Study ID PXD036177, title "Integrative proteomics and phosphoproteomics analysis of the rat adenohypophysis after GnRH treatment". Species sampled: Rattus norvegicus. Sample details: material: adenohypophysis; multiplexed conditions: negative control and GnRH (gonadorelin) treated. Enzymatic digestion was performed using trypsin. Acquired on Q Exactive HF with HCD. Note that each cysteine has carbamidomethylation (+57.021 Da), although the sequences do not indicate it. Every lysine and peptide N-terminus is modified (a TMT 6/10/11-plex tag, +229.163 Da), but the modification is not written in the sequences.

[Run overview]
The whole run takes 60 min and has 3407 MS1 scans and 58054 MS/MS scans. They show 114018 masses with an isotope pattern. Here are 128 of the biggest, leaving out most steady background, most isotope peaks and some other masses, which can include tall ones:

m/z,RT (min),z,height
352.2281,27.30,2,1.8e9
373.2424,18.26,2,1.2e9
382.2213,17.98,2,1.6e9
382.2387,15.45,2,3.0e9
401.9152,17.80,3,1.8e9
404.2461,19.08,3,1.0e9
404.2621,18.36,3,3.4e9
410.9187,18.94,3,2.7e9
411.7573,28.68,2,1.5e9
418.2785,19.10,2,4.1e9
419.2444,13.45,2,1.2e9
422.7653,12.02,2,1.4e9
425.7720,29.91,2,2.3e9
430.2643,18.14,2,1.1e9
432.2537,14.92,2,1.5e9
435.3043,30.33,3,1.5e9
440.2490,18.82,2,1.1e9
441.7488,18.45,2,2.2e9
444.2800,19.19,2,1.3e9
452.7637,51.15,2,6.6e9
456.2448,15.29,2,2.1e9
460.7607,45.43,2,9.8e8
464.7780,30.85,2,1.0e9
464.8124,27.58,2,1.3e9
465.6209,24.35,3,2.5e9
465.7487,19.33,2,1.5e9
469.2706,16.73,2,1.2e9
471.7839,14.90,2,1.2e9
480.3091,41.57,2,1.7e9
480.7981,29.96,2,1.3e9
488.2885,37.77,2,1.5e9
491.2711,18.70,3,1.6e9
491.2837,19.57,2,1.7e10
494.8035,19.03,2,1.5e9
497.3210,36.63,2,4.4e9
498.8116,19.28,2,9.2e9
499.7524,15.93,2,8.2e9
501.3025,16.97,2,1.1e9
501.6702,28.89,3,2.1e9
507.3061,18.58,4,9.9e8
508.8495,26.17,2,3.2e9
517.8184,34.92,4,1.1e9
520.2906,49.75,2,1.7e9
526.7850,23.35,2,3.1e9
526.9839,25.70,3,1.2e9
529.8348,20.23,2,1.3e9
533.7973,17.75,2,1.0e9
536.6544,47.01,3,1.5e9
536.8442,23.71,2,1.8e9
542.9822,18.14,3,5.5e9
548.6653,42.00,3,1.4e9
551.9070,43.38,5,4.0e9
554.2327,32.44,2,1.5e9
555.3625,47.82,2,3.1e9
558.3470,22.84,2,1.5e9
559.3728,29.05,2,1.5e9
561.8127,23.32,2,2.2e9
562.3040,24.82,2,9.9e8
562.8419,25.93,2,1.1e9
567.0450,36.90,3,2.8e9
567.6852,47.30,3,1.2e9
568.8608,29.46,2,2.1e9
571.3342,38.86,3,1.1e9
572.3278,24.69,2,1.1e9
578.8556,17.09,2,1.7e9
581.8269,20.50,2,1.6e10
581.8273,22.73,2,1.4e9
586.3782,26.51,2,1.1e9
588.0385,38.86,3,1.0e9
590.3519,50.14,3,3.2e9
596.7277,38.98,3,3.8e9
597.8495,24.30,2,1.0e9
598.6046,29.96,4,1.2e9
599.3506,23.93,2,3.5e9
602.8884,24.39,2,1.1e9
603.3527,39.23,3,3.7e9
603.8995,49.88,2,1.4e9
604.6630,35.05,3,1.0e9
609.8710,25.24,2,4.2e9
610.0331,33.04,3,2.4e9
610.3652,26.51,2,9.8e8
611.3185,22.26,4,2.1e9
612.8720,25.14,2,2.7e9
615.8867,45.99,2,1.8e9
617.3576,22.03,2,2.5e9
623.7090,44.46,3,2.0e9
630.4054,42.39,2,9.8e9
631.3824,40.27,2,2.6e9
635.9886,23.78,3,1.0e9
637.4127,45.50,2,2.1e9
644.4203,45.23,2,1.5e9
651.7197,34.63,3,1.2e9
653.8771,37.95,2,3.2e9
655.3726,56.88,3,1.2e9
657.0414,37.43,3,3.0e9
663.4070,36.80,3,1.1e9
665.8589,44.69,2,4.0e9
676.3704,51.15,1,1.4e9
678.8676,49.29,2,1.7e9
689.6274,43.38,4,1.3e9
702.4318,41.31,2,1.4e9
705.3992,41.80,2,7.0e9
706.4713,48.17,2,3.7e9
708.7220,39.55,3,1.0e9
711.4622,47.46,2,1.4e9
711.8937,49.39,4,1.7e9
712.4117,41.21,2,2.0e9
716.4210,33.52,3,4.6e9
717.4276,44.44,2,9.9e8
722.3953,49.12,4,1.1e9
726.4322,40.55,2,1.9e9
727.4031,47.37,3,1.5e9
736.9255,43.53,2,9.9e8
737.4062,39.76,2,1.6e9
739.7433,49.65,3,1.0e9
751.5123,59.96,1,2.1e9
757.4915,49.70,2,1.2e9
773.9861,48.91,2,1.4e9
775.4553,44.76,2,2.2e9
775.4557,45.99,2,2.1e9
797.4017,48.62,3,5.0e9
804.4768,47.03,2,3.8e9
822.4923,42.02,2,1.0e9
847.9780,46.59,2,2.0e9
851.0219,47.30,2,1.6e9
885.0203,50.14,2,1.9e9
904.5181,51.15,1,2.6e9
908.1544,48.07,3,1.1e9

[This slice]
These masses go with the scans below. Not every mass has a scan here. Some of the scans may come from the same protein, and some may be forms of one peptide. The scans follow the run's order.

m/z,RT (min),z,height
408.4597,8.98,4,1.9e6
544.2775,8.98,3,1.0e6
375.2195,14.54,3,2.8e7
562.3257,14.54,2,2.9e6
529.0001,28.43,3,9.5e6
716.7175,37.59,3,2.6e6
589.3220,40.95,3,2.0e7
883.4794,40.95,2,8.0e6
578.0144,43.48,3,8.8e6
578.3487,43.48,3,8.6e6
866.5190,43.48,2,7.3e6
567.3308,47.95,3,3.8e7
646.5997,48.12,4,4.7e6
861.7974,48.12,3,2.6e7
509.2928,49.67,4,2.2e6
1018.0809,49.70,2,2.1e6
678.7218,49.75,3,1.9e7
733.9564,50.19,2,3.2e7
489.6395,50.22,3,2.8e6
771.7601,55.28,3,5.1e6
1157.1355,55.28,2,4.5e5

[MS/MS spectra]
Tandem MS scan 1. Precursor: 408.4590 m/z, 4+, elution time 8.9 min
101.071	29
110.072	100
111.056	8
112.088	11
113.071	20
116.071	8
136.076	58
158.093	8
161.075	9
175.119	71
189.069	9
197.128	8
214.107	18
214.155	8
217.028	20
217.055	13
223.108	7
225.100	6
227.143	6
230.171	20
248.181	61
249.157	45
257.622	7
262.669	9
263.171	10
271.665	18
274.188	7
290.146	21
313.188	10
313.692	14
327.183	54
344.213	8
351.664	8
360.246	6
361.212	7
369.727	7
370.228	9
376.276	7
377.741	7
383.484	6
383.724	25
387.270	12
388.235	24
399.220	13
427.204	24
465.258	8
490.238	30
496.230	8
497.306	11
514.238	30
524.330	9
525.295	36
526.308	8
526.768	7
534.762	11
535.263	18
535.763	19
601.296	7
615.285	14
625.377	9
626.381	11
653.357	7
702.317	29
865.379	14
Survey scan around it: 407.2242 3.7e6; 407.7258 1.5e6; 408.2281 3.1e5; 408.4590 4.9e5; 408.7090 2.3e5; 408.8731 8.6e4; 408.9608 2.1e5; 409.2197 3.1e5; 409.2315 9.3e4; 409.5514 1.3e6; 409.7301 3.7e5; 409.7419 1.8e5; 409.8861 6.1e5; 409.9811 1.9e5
Identified fragments:
| m/z | ion |
|---|---|
| 175.12 | y1 |
| 290.15 | y2 |
| 427.20 | y3 |
| 214.11 | y3 2+ |
| 514.24 | y4 |
| 257.62 | y4 2+ |
| 615.29 | y5 |
| 702.32 | y6 |
| 351.66 | y6 2+ |
| 865.38 | y7 |
| 388.24 | b2 |
| 525.30 | b3 |
| 653.36 | b4 |
| 327.18 | b4 2+ |
| 383.72 | b5 2+ |
| 465.26 | b6 2+ |
| 158.09 | y1-NH3 |
| 496.23 | y4-H2O |
| 370.23 | b2-H2O |
| 360.25 | a2 |
| 497.31 | a3 |
| 225.10 | internal SH |
| 101.07 | imm Q |
| 110.07 | imm H |
| 112.09 | imm R-NH3 |
| 136.08 | imm Y |
| 230.17 | cleaved tag |
Possible sequences:
- GTHQLYSTSHDR (confident, 99%)
Source protein: U3 small nucleolar RNA-interacting protein 2 (Rrp9, F7EPW8)

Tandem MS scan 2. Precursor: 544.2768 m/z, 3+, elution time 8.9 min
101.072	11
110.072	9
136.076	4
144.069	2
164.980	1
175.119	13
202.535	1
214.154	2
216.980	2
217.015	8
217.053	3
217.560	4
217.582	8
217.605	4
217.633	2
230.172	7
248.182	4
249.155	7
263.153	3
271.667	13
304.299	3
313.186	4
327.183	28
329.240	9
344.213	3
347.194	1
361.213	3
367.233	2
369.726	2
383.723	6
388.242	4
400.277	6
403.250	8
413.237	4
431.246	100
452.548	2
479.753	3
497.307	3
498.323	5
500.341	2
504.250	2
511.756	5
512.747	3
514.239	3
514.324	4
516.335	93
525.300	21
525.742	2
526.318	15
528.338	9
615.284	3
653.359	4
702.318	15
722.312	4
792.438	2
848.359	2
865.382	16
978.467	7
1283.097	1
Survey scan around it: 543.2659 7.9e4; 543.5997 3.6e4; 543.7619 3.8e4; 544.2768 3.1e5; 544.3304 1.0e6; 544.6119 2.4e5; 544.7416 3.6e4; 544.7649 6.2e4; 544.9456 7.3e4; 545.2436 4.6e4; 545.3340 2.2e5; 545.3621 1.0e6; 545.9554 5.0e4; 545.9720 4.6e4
The same neutral mass as scan 1, in a different charge state and at about the same time. The peaks in common include that scan's b4, b4 2+, b5 2+, y1, y4, y5, y6 and y7.
Identified fragments:
| m/z | ion |
|---|---|
| 175.12 | y1 |
| 514.24 | y4 |
| 615.28 | y5 |
| 702.32 | y6 |
| 865.38 | y7 |
| 978.47 | y8 |
| 388.24 | b2 |
| 525.30 | b3 |
| 263.15 | b3 2+ |
| 653.36 | b4 |
| 327.18 | b4 2+ |
| 383.72 | b5 2+ |
| 848.36 | y7-NH3 |
| 497.31 | a3 |
| 101.07 | imm Q |
| 110.07 | imm H |
| 136.08 | imm Y |
| 230.17 | cleaved tag |
Possible sequences:
- GTHQLYSTSHDR (confident, 99%)
Source protein: U3 small nucleolar RNA-interacting protein 2 (Rrp9, F7EPW8)

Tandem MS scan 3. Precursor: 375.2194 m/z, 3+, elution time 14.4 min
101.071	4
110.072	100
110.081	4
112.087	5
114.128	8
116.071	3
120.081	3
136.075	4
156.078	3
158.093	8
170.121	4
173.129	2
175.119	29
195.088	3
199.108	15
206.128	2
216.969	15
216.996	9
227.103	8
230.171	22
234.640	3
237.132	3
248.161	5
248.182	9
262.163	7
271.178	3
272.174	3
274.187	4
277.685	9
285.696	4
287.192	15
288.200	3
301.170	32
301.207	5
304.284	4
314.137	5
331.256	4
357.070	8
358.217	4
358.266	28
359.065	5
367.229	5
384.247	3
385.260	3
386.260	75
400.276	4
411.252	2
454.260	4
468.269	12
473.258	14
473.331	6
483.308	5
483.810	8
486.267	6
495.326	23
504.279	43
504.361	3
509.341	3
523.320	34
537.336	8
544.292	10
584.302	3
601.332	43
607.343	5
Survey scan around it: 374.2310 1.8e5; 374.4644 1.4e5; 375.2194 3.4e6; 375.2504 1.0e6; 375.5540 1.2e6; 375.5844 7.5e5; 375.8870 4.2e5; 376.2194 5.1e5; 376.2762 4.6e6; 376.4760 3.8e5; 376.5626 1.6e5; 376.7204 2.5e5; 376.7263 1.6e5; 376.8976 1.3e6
Identified fragments:
| m/z | ion |
|---|---|
| 175.12 | y1 |
| 288.20 | y2 |
| 504.28 | y4 |
| 601.33 | y5 |
| 301.17 | y5 2+ |
| 287.19 | b1 |
| 386.26 | b2 |
| 523.32 | b3 |
| 262.16 | b3 2+ |
| 158.09 | y1-NH3 |
| 271.18 | y2-NH3 |
| 486.27 | y4-H2O |
| 584.30 | y5-NH3 |
| 358.27 | a2 |
| 495.33 | a3 |
| 199.11 | internal PE-CO |
| 227.10 | internal PE |
| 314.14 | internal PES |
| 110.07 | imm H |
| 112.09 | imm R-NH3 |
| 230.17 | cleaved tag |
Possible sequences:
- GVHPESLR (confident, 98%)
Source protein: Huntingtin-associated protein 1 (Hap1, P54256)

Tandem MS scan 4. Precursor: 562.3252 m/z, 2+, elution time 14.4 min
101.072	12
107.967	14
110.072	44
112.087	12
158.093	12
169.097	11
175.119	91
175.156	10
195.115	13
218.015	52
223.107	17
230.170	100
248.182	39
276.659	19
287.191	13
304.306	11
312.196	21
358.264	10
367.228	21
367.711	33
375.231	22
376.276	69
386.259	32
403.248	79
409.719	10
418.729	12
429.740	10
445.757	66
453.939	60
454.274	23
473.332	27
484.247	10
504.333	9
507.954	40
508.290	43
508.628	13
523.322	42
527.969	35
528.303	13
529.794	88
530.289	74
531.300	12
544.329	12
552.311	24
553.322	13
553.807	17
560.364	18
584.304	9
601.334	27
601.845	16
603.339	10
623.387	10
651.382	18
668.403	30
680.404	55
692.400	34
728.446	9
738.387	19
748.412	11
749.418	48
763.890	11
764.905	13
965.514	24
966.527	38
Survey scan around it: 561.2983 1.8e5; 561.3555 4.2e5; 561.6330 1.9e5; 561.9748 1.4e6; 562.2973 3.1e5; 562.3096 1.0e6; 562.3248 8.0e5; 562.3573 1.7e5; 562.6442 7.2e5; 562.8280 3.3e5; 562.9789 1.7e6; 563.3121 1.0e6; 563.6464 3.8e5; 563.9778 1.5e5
Same neutral mass as scan 3, in a different charge state and at about the same time. Shared peaks include scan 3's b1, b2, b3, y1 and y5.
Identified fragments:
| m/z | ion |
|---|---|
| 175.12 | y1 |
| 375.23 | y3 |
| 601.33 | y5 |
| 738.39 | y6 |
| 287.19 | b1 |
| 386.26 | b2 |
| 523.32 | b3 |
| 749.42 | b5 |
| 418.73 | b6 2+ |
| 158.09 | y1-NH3 |
| 584.30 | y5-NH3 |
| 409.72 | b6-H2O 2+ |
| 358.26 | a2 |
| 553.32 | precursor-H2O 2+ |
| 553.81 | precursor-NH3 2+ |
| 110.07 | imm H |
| 112.09 | imm R-NH3 |
| 230.17 | cleaved tag |
Possible sequences:
- GVHPESLR (confident, 98%)
Source protein: Huntingtin-associated protein 1 (Hap1, P54256)

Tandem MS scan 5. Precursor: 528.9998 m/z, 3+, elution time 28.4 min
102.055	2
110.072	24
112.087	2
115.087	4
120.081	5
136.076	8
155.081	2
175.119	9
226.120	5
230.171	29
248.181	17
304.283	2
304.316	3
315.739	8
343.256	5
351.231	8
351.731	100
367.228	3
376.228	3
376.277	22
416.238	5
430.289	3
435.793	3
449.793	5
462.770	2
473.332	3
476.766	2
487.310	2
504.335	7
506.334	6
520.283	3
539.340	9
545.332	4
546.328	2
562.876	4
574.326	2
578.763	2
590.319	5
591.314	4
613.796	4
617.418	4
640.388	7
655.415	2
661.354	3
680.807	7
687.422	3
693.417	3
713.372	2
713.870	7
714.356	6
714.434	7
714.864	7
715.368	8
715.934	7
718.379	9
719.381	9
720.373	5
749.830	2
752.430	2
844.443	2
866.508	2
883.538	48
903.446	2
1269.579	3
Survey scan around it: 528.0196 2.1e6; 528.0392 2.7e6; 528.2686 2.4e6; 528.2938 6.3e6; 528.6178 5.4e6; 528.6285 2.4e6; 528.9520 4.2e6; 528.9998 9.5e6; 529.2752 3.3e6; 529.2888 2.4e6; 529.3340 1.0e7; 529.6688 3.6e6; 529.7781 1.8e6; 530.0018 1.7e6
Identified fragments:
| m/z | ion |
|---|---|
| 175.12 | y1 |
| 574.33 | y5 |
| 687.42 | y6 |
| 883.54 | y8 |
| 351.73 | b2 2+ |
| 449.79 | b4 2+ |
| 506.33 | b5 2+ |
| 562.88 | b6 2+ |
| 655.42 | b8 2+ |
| 866.51 | y8-NH3 |
| 112.09 | imm R-NH3 |
| 230.17 | cleaved tag |
Possible sequences:
- KDPVLLQGTR (confident, 99%)
Source protein: Lysine-specific demethylase (Kdm3b, A0A8I5ZXX2)
Apparently also in the isolation window: ISCAGPQTYK/3 at m/z 528.29, with y1 376.28, b2 430.29, y2 539.34, b3 590.32, y3 640.39, b4 661.35, b5 718.38

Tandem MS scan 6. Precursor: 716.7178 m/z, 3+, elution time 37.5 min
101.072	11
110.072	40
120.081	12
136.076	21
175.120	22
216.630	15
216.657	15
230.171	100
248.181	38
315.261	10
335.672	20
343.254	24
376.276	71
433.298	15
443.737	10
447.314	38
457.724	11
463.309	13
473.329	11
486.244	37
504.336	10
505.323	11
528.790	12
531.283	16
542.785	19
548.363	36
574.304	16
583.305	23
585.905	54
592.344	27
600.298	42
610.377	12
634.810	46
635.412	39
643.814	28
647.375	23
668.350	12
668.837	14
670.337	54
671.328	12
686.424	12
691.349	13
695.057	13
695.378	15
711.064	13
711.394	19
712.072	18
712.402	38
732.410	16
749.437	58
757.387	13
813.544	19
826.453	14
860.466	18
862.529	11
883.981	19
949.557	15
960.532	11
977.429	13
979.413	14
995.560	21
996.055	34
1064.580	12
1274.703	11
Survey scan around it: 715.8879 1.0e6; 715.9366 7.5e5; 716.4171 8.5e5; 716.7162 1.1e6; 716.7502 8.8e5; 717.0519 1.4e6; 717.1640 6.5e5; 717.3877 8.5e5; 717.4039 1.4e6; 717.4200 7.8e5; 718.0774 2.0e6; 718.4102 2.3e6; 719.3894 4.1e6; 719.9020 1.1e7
Identified fragments:
| m/z | ion |
|---|---|
| 376.28 | y1 |
| 447.31 | y2 |
| 548.36 | y3 |
| 749.44 | y5 |
| 862.53 | y6 |
| 949.56 | y7 |
| 1064.58 | y8 |
| 583.31 | b3 |
| 670.34 | b4 |
| 335.67 | b4 2+ |
| 486.24 | b7 2+ |
| 542.79 | b8 2+ |
| 600.30 | b9 2+ |
| 643.81 | b10 2+ |
| 732.41 | y5-NH3 |
| 634.81 | b10-H2O 2+ |
| 691.35 | b11-H2O 2+ |
| 110.07 | imm H |
| 120.08 | imm F |
| 230.17 | cleaved tag |
Possible sequences:
- ESHSPFGLDSLNSTAK (confident, 99%)
Source protein: Lysine-specific demethylase (Kdm3b, A0A8I5ZXX2)

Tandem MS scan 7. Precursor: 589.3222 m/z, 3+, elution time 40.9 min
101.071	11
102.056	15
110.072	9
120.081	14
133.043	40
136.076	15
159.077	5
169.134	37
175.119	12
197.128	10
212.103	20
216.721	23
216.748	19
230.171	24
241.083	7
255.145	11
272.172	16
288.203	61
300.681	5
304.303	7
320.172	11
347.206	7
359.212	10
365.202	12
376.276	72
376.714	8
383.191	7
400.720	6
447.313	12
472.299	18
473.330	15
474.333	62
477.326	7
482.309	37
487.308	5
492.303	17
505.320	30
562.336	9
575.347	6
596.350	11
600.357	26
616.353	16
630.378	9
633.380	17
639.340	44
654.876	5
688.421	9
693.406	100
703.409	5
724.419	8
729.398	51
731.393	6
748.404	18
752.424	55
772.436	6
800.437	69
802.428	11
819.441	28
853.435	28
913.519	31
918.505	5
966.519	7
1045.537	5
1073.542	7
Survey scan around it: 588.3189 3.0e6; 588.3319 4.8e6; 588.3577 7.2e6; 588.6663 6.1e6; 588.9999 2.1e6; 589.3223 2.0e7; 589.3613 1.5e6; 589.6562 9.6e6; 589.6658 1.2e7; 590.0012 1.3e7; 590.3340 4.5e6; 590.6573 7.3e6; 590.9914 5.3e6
Identified fragments:
| m/z | ion |
|---|---|
| 175.12 | y1 |
| 272.17 | y2 |
| 482.31 | y4 |
| 596.35 | y5 |
| 693.41 | y6 |
| 347.21 | y6 2+ |
| 853.44 | y7 |
| 966.52 | y8 |
| 359.21 | b1 |
| 472.30 | b2 |
| 600.36 | b3 |
| 729.40 | b4 |
| 800.44 | b5 |
| 913.52 | b6 |
| 1073.54 | b7 |
| 255.15 | y2-NH3 |
| 772.44 | a5 |
| 101.07 | imm Q |
| 102.06 | imm E |
| 133.04 | imm C(cam) |
| 230.17 | cleaved tag |
Possible sequences:
- ELQEALCPNPLPR (confident, 99%)
Source protein: Huntingtin-associated protein 1 (Hap1, P54256)
Apparently also in the isolation window: YVM[Oxidation]LPVADQEK/3 at m/z 589.67, with y1 376.28, b2 492.30, y2 505.32, y3 633.38, b3 639.34, y4 748.40, b4 752.42, y5 819.44, y6 918.51

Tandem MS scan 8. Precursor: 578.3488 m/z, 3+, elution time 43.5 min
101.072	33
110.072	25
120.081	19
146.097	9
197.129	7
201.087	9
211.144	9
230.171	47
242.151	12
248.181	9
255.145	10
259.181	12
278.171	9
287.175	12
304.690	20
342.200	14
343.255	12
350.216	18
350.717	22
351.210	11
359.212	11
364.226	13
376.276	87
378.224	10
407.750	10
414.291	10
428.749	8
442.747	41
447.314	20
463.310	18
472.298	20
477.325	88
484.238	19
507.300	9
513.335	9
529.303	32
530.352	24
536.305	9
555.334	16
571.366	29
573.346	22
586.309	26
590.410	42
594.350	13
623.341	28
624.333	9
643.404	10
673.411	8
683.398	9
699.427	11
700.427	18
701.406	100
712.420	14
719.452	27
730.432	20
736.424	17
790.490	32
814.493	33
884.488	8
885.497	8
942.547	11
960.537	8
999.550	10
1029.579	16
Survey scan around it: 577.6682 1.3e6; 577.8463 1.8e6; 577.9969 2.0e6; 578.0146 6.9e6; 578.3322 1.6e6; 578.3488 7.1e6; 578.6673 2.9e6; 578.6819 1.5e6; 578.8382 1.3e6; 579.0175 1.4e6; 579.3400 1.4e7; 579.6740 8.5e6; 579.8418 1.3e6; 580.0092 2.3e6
Identified fragments:
| m/z | ion |
|---|---|
| 376.28 | y1 |
| 477.33 | y2 |
| 590.41 | y3 |
| 719.45 | y4 |
| 790.49 | y5 |
| 359.21 | b1 |
| 472.30 | b2 |
| 573.35 | b3 |
| 701.41 | b4 |
| 814.49 | b5 |
| 942.55 | b6 |
| 555.33 | b3-H2O |
| 683.40 | b4-H2O |
| 673.41 | a4 |
| 101.07 | imm Q |
| 230.17 | cleaved tag |
Possible sequences:
- EITQLQAEITK isolated at M+1 (confident, 99%)
Source protein: Huntingtin-associated protein 1 (Hap1, P54256)

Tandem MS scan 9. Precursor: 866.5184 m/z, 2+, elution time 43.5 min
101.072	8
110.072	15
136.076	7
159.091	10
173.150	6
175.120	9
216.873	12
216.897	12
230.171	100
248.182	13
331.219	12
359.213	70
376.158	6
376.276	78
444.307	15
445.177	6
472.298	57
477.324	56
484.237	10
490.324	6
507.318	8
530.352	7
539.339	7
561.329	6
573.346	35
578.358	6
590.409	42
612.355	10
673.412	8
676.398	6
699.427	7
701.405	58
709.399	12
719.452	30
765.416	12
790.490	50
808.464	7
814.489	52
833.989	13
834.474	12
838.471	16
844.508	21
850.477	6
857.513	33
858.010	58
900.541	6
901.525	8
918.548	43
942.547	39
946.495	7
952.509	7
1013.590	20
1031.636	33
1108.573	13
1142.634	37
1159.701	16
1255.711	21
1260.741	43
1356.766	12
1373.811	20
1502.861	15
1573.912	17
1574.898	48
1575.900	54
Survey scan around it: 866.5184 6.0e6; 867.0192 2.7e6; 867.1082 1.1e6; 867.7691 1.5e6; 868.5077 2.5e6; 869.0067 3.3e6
Identified fragments:
| m/z | ion |
|---|---|
| 376.28 | y1 |
| 477.32 | y2 |
| 590.41 | y3 |
| 719.45 | y4 |
| 790.49 | y5 |
| 918.55 | y6 |
| 1031.64 | y7 |
| 1159.70 | y8 |
| 1260.74 | y9 |
| 1373.81 | y10 |
| 359.21 | b1 |
| 472.30 | b2 |
| 573.35 | b3 |
| 701.41 | b4 |
| 814.49 | b5 |
| 942.55 | b6 |
| 1013.59 | b7 |
| 1142.63 | b8 |
| 1255.71 | b9 |
| 1356.77 | b10 |
| 900.54 | y6-H2O |
| 901.53 | y6-NH3 |
| 507.32 | y7-H2O 2+ |
| 331.22 | a1 |
| 444.31 | a2 |
| 673.41 | a4 |
| 857.51 | precursor-H2O 2+ |
| 858.01 | precursor-NH3 2+ |
| 101.07 | imm Q |
| 230.17 | cleaved tag |
Possible sequences:
- EITQLQAEITK (confident, 99%)
Source protein: Huntingtin-associated protein 1 (Hap1, P54256)

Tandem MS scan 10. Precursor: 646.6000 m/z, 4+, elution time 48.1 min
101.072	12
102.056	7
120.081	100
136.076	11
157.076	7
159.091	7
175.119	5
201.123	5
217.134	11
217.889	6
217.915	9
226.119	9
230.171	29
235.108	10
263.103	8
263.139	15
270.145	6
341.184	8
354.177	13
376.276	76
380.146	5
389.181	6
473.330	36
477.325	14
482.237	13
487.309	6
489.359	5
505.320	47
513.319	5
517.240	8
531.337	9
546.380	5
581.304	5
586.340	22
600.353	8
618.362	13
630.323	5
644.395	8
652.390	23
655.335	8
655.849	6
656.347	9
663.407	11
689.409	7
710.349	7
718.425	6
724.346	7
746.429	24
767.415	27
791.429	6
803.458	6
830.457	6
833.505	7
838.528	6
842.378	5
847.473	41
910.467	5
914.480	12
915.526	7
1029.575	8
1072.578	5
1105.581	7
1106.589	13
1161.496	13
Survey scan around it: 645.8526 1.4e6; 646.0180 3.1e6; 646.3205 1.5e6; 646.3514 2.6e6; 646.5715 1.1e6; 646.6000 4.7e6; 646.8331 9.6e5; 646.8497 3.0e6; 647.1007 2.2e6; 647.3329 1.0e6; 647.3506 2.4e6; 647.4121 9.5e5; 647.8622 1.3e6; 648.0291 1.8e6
Identified fragments:
| m/z | ion |
|---|---|
| 376.28 | y1 |
| 505.32 | y2 |
| 652.39 | y3 |
| 767.42 | y4 |
| 914.48 | y5 |
| 531.34 | b3 |
| 618.36 | b4 |
| 746.43 | b5 |
| 847.47 | b6 |
| 1072.58 | b8 |
| 487.31 | y2-H2O |
| 910.47 | y13-H2O 2+ |
| 513.32 | b3-H2O |
| 600.35 | b4-H2O |
| 830.46 | b6-NH3 |
| 226.12 | internal PQ |
| 235.11 | internal FD-CO |
| 263.10 | internal FD |
| 354.18 | internal PQQ |
| 482.24 | internal PQQQ |
| 581.30 | internal PQQQV |
| 710.35 | internal PQQQVE |
| 101.07 | imm Q |
| 102.06 | imm E |
| 120.08 | imm F |
| 230.17 | cleaved tag |
Possible sequences:
- LSTSQTPQQQVELFDFEK (confident, 99%)
Source protein: Carnitine O-palmitoyltransferase 1, liver isoform (Cpt1a, P32198)

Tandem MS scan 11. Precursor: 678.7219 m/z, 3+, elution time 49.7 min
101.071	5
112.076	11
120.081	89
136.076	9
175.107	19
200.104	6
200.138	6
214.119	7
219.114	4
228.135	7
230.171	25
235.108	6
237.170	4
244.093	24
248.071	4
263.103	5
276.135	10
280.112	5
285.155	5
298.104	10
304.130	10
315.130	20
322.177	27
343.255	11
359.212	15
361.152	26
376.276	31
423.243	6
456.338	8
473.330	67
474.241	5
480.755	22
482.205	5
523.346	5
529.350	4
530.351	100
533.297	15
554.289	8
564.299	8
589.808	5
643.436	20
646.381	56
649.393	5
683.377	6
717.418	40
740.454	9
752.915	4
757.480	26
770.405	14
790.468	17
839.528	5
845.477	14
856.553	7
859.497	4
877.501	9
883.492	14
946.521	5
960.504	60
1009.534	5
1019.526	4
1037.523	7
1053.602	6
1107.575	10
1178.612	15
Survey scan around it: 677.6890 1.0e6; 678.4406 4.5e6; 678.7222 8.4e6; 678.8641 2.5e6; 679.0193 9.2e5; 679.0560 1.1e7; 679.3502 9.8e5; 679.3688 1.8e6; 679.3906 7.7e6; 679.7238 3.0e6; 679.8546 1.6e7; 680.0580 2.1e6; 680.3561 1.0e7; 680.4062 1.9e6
Identified fragments:
| m/z | ion |
|---|---|
| 376.28 | y1 |
| 473.33 | y2 |
| 237.17 | y2 2+ |
| 530.35 | y3 |
| 643.44 | y4 |
| 757.48 | y5 |
| 856.55 | y6 |
| 533.30 | b3 |
| 646.38 | b4 |
| 717.42 | b5 |
| 845.48 | b6 |
| 960.50 | b7 |
| 1107.58 | b8 |
| 1178.61 | b9 |
| 740.45 | y5-NH3 |
| 839.53 | y6-NH3 |
| 200.10 | internal AQ |
| 200.14 | internal NL-CO |
| 214.12 | internal VN |
| 219.11 | internal FA |
| 228.14 | internal NL |
| 235.11 | internal DF-CO |
| 244.09 | internal QD |
| 263.10 | internal DF |
| 285.16 | internal AVN |
| 315.13 | internal AQD |
| 101.07 | imm Q |
| 120.08 | imm F |
| 230.17 | cleaved tag |
Possible sequences:
- MTALAQDFAVNLGPK (confident, 99%)
Source protein: Carnitine O-palmitoyltransferase 1, liver isoform (Cpt1a, P32198)

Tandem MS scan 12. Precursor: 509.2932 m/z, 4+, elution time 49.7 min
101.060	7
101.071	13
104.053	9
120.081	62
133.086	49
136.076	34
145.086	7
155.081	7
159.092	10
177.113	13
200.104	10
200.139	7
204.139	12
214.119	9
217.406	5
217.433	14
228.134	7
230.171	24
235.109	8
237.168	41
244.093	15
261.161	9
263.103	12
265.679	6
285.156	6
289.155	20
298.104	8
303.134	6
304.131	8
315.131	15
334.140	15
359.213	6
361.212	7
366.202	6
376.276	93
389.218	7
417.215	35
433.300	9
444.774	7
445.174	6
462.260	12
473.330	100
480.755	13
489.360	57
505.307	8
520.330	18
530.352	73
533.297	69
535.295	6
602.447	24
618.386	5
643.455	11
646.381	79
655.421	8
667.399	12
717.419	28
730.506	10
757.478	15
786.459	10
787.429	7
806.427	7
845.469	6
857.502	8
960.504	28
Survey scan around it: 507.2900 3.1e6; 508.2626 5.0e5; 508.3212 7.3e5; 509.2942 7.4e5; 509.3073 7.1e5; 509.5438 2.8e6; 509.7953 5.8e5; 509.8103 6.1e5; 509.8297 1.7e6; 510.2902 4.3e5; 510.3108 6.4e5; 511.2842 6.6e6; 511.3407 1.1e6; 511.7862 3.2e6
Same neutral mass as scan 11, in a different charge state and at about the same time. Shared peaks include scan 11's b4, b5, b7, y1, y2, y2 2+, y3 and y5.
Identified fragments:
| m/z | ion |
|---|---|
| 376.28 | y1 |
| 473.33 | y2 |
| 237.17 | y2 2+ |
| 530.35 | y3 |
| 265.68 | y3 2+ |
| 757.48 | y5 |
| 361.21 | b1 |
| 462.26 | b2 |
| 533.30 | b3 |
| 646.38 | b4 |
| 717.42 | b5 |
| 960.50 | b7 |
| 505.31 | a3 |
| 618.39 | a4 |
| 155.08 | internal GP |
| 200.10 | internal AQ |
| 200.14 | internal NL-CO |
| 214.12 | internal VN |
| 228.13 | internal NL |
| 235.11 | internal DF-CO |
| 244.09 | internal QD |
| 263.10 | internal DF |
| 285.16 | internal AVN |
| 315.13 | internal AQD |
| 334.14 | internal DFA |
| 101.07 | imm Q |
| 104.05 | imm M |
| 120.08 | imm F |
| 230.17 | cleaved tag |
Possible sequences:
- MTALAQDFAVNLGPK (confident, 99%)
Source protein: Carnitine O-palmitoyltransferase 1, liver isoform (Cpt1a, P32198)

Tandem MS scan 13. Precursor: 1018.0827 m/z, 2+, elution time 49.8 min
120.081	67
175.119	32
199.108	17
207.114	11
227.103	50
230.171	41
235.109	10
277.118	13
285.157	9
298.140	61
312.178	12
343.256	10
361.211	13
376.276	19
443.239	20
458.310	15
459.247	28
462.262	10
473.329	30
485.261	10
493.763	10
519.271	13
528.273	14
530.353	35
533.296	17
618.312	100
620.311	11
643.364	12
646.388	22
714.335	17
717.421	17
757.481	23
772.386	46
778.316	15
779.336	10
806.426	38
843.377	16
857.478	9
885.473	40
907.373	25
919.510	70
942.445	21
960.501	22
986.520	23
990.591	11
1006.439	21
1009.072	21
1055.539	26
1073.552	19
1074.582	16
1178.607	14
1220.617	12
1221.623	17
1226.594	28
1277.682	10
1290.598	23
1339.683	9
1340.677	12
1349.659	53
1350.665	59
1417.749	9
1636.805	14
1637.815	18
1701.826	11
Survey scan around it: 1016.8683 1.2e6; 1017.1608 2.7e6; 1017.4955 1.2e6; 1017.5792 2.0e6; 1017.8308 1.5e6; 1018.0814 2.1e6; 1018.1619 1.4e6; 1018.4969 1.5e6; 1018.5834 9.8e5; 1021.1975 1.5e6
Identified fragments:
| m/z | ion |
|---|---|
| 376.28 | y1 |
| 473.33 | y2 |
| 530.35 | y3 |
| 757.48 | y5 |
| 361.21 | b1 |
| 462.26 | b2 |
| 533.30 | b3 |
| 646.39 | b4 |
| 717.42 | b5 |
| 960.50 | b7 |
| 1178.61 | b9 |
| 1277.68 | b10 |
| 1009.07 | precursor-NH3 2+ |
| 285.16 | internal AVN |
| 120.08 | imm F |
| 230.17 | cleaved tag |
Possible sequences:
- MTALAQDFAVNLGPK isolated at M+1 (confident, 99%)
Source protein: Carnitine O-palmitoyltransferase 1, liver isoform (Cpt1a, P32198)

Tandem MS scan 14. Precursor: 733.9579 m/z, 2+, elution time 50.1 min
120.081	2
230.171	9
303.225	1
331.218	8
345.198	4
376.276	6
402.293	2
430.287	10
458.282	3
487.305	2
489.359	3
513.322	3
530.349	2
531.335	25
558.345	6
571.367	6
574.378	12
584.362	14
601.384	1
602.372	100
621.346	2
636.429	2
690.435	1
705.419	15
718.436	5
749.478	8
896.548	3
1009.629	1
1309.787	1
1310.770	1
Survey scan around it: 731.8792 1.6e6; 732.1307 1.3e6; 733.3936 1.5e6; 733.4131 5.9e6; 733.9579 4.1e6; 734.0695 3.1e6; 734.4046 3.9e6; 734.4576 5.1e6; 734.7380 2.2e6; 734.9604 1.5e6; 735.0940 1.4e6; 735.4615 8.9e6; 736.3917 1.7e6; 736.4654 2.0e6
Identified fragments:
| m/z | ion |
|---|---|
| 376.28 | y1 |
| 489.36 | y2 |
| 749.48 | y4 |
| 896.55 | y5 |
| 1009.63 | y6 |
| 345.20 | b1 |
| 458.28 | b2 |
| 571.37 | b3 |
| 718.44 | b4 |
| 430.29 | a2 |
| 120.08 | imm F |
| 230.17 | cleaved tag |
Possible sequences:
- DILFPYIK (confident, 99%)
Source protein: Enolase-phosphatase E1 (Enoph1, Q5PPH0)

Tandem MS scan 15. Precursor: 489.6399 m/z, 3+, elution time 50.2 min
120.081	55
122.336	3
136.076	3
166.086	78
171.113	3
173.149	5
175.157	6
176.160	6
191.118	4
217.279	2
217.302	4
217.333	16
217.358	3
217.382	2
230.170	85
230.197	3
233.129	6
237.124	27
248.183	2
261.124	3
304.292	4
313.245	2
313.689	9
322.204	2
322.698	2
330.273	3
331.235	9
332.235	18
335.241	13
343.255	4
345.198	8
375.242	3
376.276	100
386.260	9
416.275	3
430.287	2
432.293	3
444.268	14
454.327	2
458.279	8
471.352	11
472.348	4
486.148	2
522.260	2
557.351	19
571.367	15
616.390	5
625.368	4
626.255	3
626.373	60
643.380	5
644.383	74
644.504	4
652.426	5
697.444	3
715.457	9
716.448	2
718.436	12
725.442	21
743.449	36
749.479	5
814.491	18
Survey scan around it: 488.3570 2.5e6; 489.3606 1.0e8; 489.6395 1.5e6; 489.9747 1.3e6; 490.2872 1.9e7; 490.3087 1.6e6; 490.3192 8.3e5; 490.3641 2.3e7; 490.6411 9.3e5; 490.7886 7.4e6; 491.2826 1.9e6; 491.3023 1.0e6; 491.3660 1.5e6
The same neutral mass as scan 14, in a different charge state and at about the same time. The peaks in common include that scan's b1, b2, b3, b4, y1 and y4.
Identified fragments:
| m/z | ion |
|---|---|
| 376.28 | y1 |
| 652.43 | y3 |
| 749.48 | y4 |
| 375.24 | y4 2+ |
| 345.20 | b1 |
| 458.28 | b2 |
| 571.37 | b3 |
| 718.44 | b4 |
| 471.35 | y2-H2O |
| 430.29 | a2 |
| 120.08 | imm F |
| 136.08 | imm Y |
| 230.17 | cleaved tag |
Possible sequences:
- DILFPYIK (confident, 99%)
Source protein: Enolase-phosphatase E1 (Enoph1, Q5PPH0)

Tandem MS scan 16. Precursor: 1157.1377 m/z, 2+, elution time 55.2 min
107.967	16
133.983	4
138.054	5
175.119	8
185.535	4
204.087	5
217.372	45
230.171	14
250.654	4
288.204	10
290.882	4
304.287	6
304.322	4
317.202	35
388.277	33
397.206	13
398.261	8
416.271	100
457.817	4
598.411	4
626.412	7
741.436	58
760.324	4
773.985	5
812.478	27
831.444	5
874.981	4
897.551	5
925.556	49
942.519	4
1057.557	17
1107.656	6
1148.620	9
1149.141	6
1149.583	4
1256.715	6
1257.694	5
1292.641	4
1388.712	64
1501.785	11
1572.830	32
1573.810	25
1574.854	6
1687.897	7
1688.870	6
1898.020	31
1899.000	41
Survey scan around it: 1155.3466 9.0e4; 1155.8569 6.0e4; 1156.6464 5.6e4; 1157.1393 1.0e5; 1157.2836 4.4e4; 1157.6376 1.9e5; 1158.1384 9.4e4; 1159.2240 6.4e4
Identified fragments:
| m/z | ion |
|---|---|
| 175.12 | y1 |
| 288.20 | y2 |
| 1057.56 | y9 |
| 1388.71 | y12 |
| 1501.79 | y13 |
| 1572.83 | y14 |
| 1898.02 | y17 |
| 317.20 | b1 |
| 416.27 | b2 |
| 626.41 | b4 |
| 741.44 | b5 |
| 812.48 | b6 |
| 925.56 | b7 |
| 1256.72 | b10 |
| 398.26 | b2-H2O |
| 388.28 | a2 |
| 598.41 | a4 |
| 1148.62 | precursor-NH3 2+ |
| 397.21 | internal PLDA |
| 230.17 | cleaved tag |
Possible sequences:
- SVPLDALPSFPETLAEELR (confident, 99%)
Source protein: Huntingtin-associated protein 1 (Hap1, P54256)

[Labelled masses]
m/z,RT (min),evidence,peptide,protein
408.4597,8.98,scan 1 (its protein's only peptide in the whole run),GTHQLYSTSHDR,Rrp9 (rests on one peptide)
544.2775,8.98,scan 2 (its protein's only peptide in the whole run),GTHQLYSTSHDR,Rrp9 (rests on one peptide)
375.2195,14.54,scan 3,GVHPESLR,Hap1
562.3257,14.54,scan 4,GVHPESLR,Hap1
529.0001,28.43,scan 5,KDPVLLQGTR,Kdm3b
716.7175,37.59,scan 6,ESHSPFGLDSLNSTAK,Kdm3b
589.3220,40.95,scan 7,ELQEALCPNPLPR,Hap1
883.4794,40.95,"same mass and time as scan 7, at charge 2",ELQEALCPNPLPR,Hap1
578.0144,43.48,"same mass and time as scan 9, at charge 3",EITQLQAEITK,Hap1
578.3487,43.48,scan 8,EITQLQAEITK isolated at M+1,Hap1
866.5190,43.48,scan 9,EITQLQAEITK,Hap1
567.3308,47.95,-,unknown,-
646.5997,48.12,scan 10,LSTSQTPQQQVELFDFEK,Cpt1a
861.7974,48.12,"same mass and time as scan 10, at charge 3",LSTSQTPQQQVELFDFEK,Cpt1a
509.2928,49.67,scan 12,MTALAQDFAVNLGPK,Cpt1a
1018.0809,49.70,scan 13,MTALAQDFAVNLGPK isolated at M+1,Cpt1a
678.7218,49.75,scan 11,MTALAQDFAVNLGPK,Cpt1a
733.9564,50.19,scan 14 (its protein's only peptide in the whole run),DILFPYIK,Enoph1 (rests on one peptide)
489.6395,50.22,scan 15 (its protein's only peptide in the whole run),DILFPYIK,Enoph1 (rests on one peptide)
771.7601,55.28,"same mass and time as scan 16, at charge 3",SVPLDALPSFPETLAEELR,Hap1
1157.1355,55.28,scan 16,SVPLDALPSFPETLAEELR,Hap1

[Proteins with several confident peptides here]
- Scans 3, 4, 7, 8, 9 and 16: 4 peptides of Huntingtin-associated protein 1 (Hap1, P54256). These scans cover residues 127-139, 337-347, 371-378 and 417-435 of its 629 residues.
- Scans 5 and 6: 2 peptides of Lysine-specific demethylase (Kdm3b, A0A8I5ZXX2). These scans cover residues 103-112 and 1251-1266 of its 1762 residues.
- Scans 10, 11, 12 and 13: 2 peptides of Carnitine O-palmitoyltransferase 1, liver isoform (Cpt1a, P32198). These scans cover residues 202-216 and 684-701 of its 773 residues.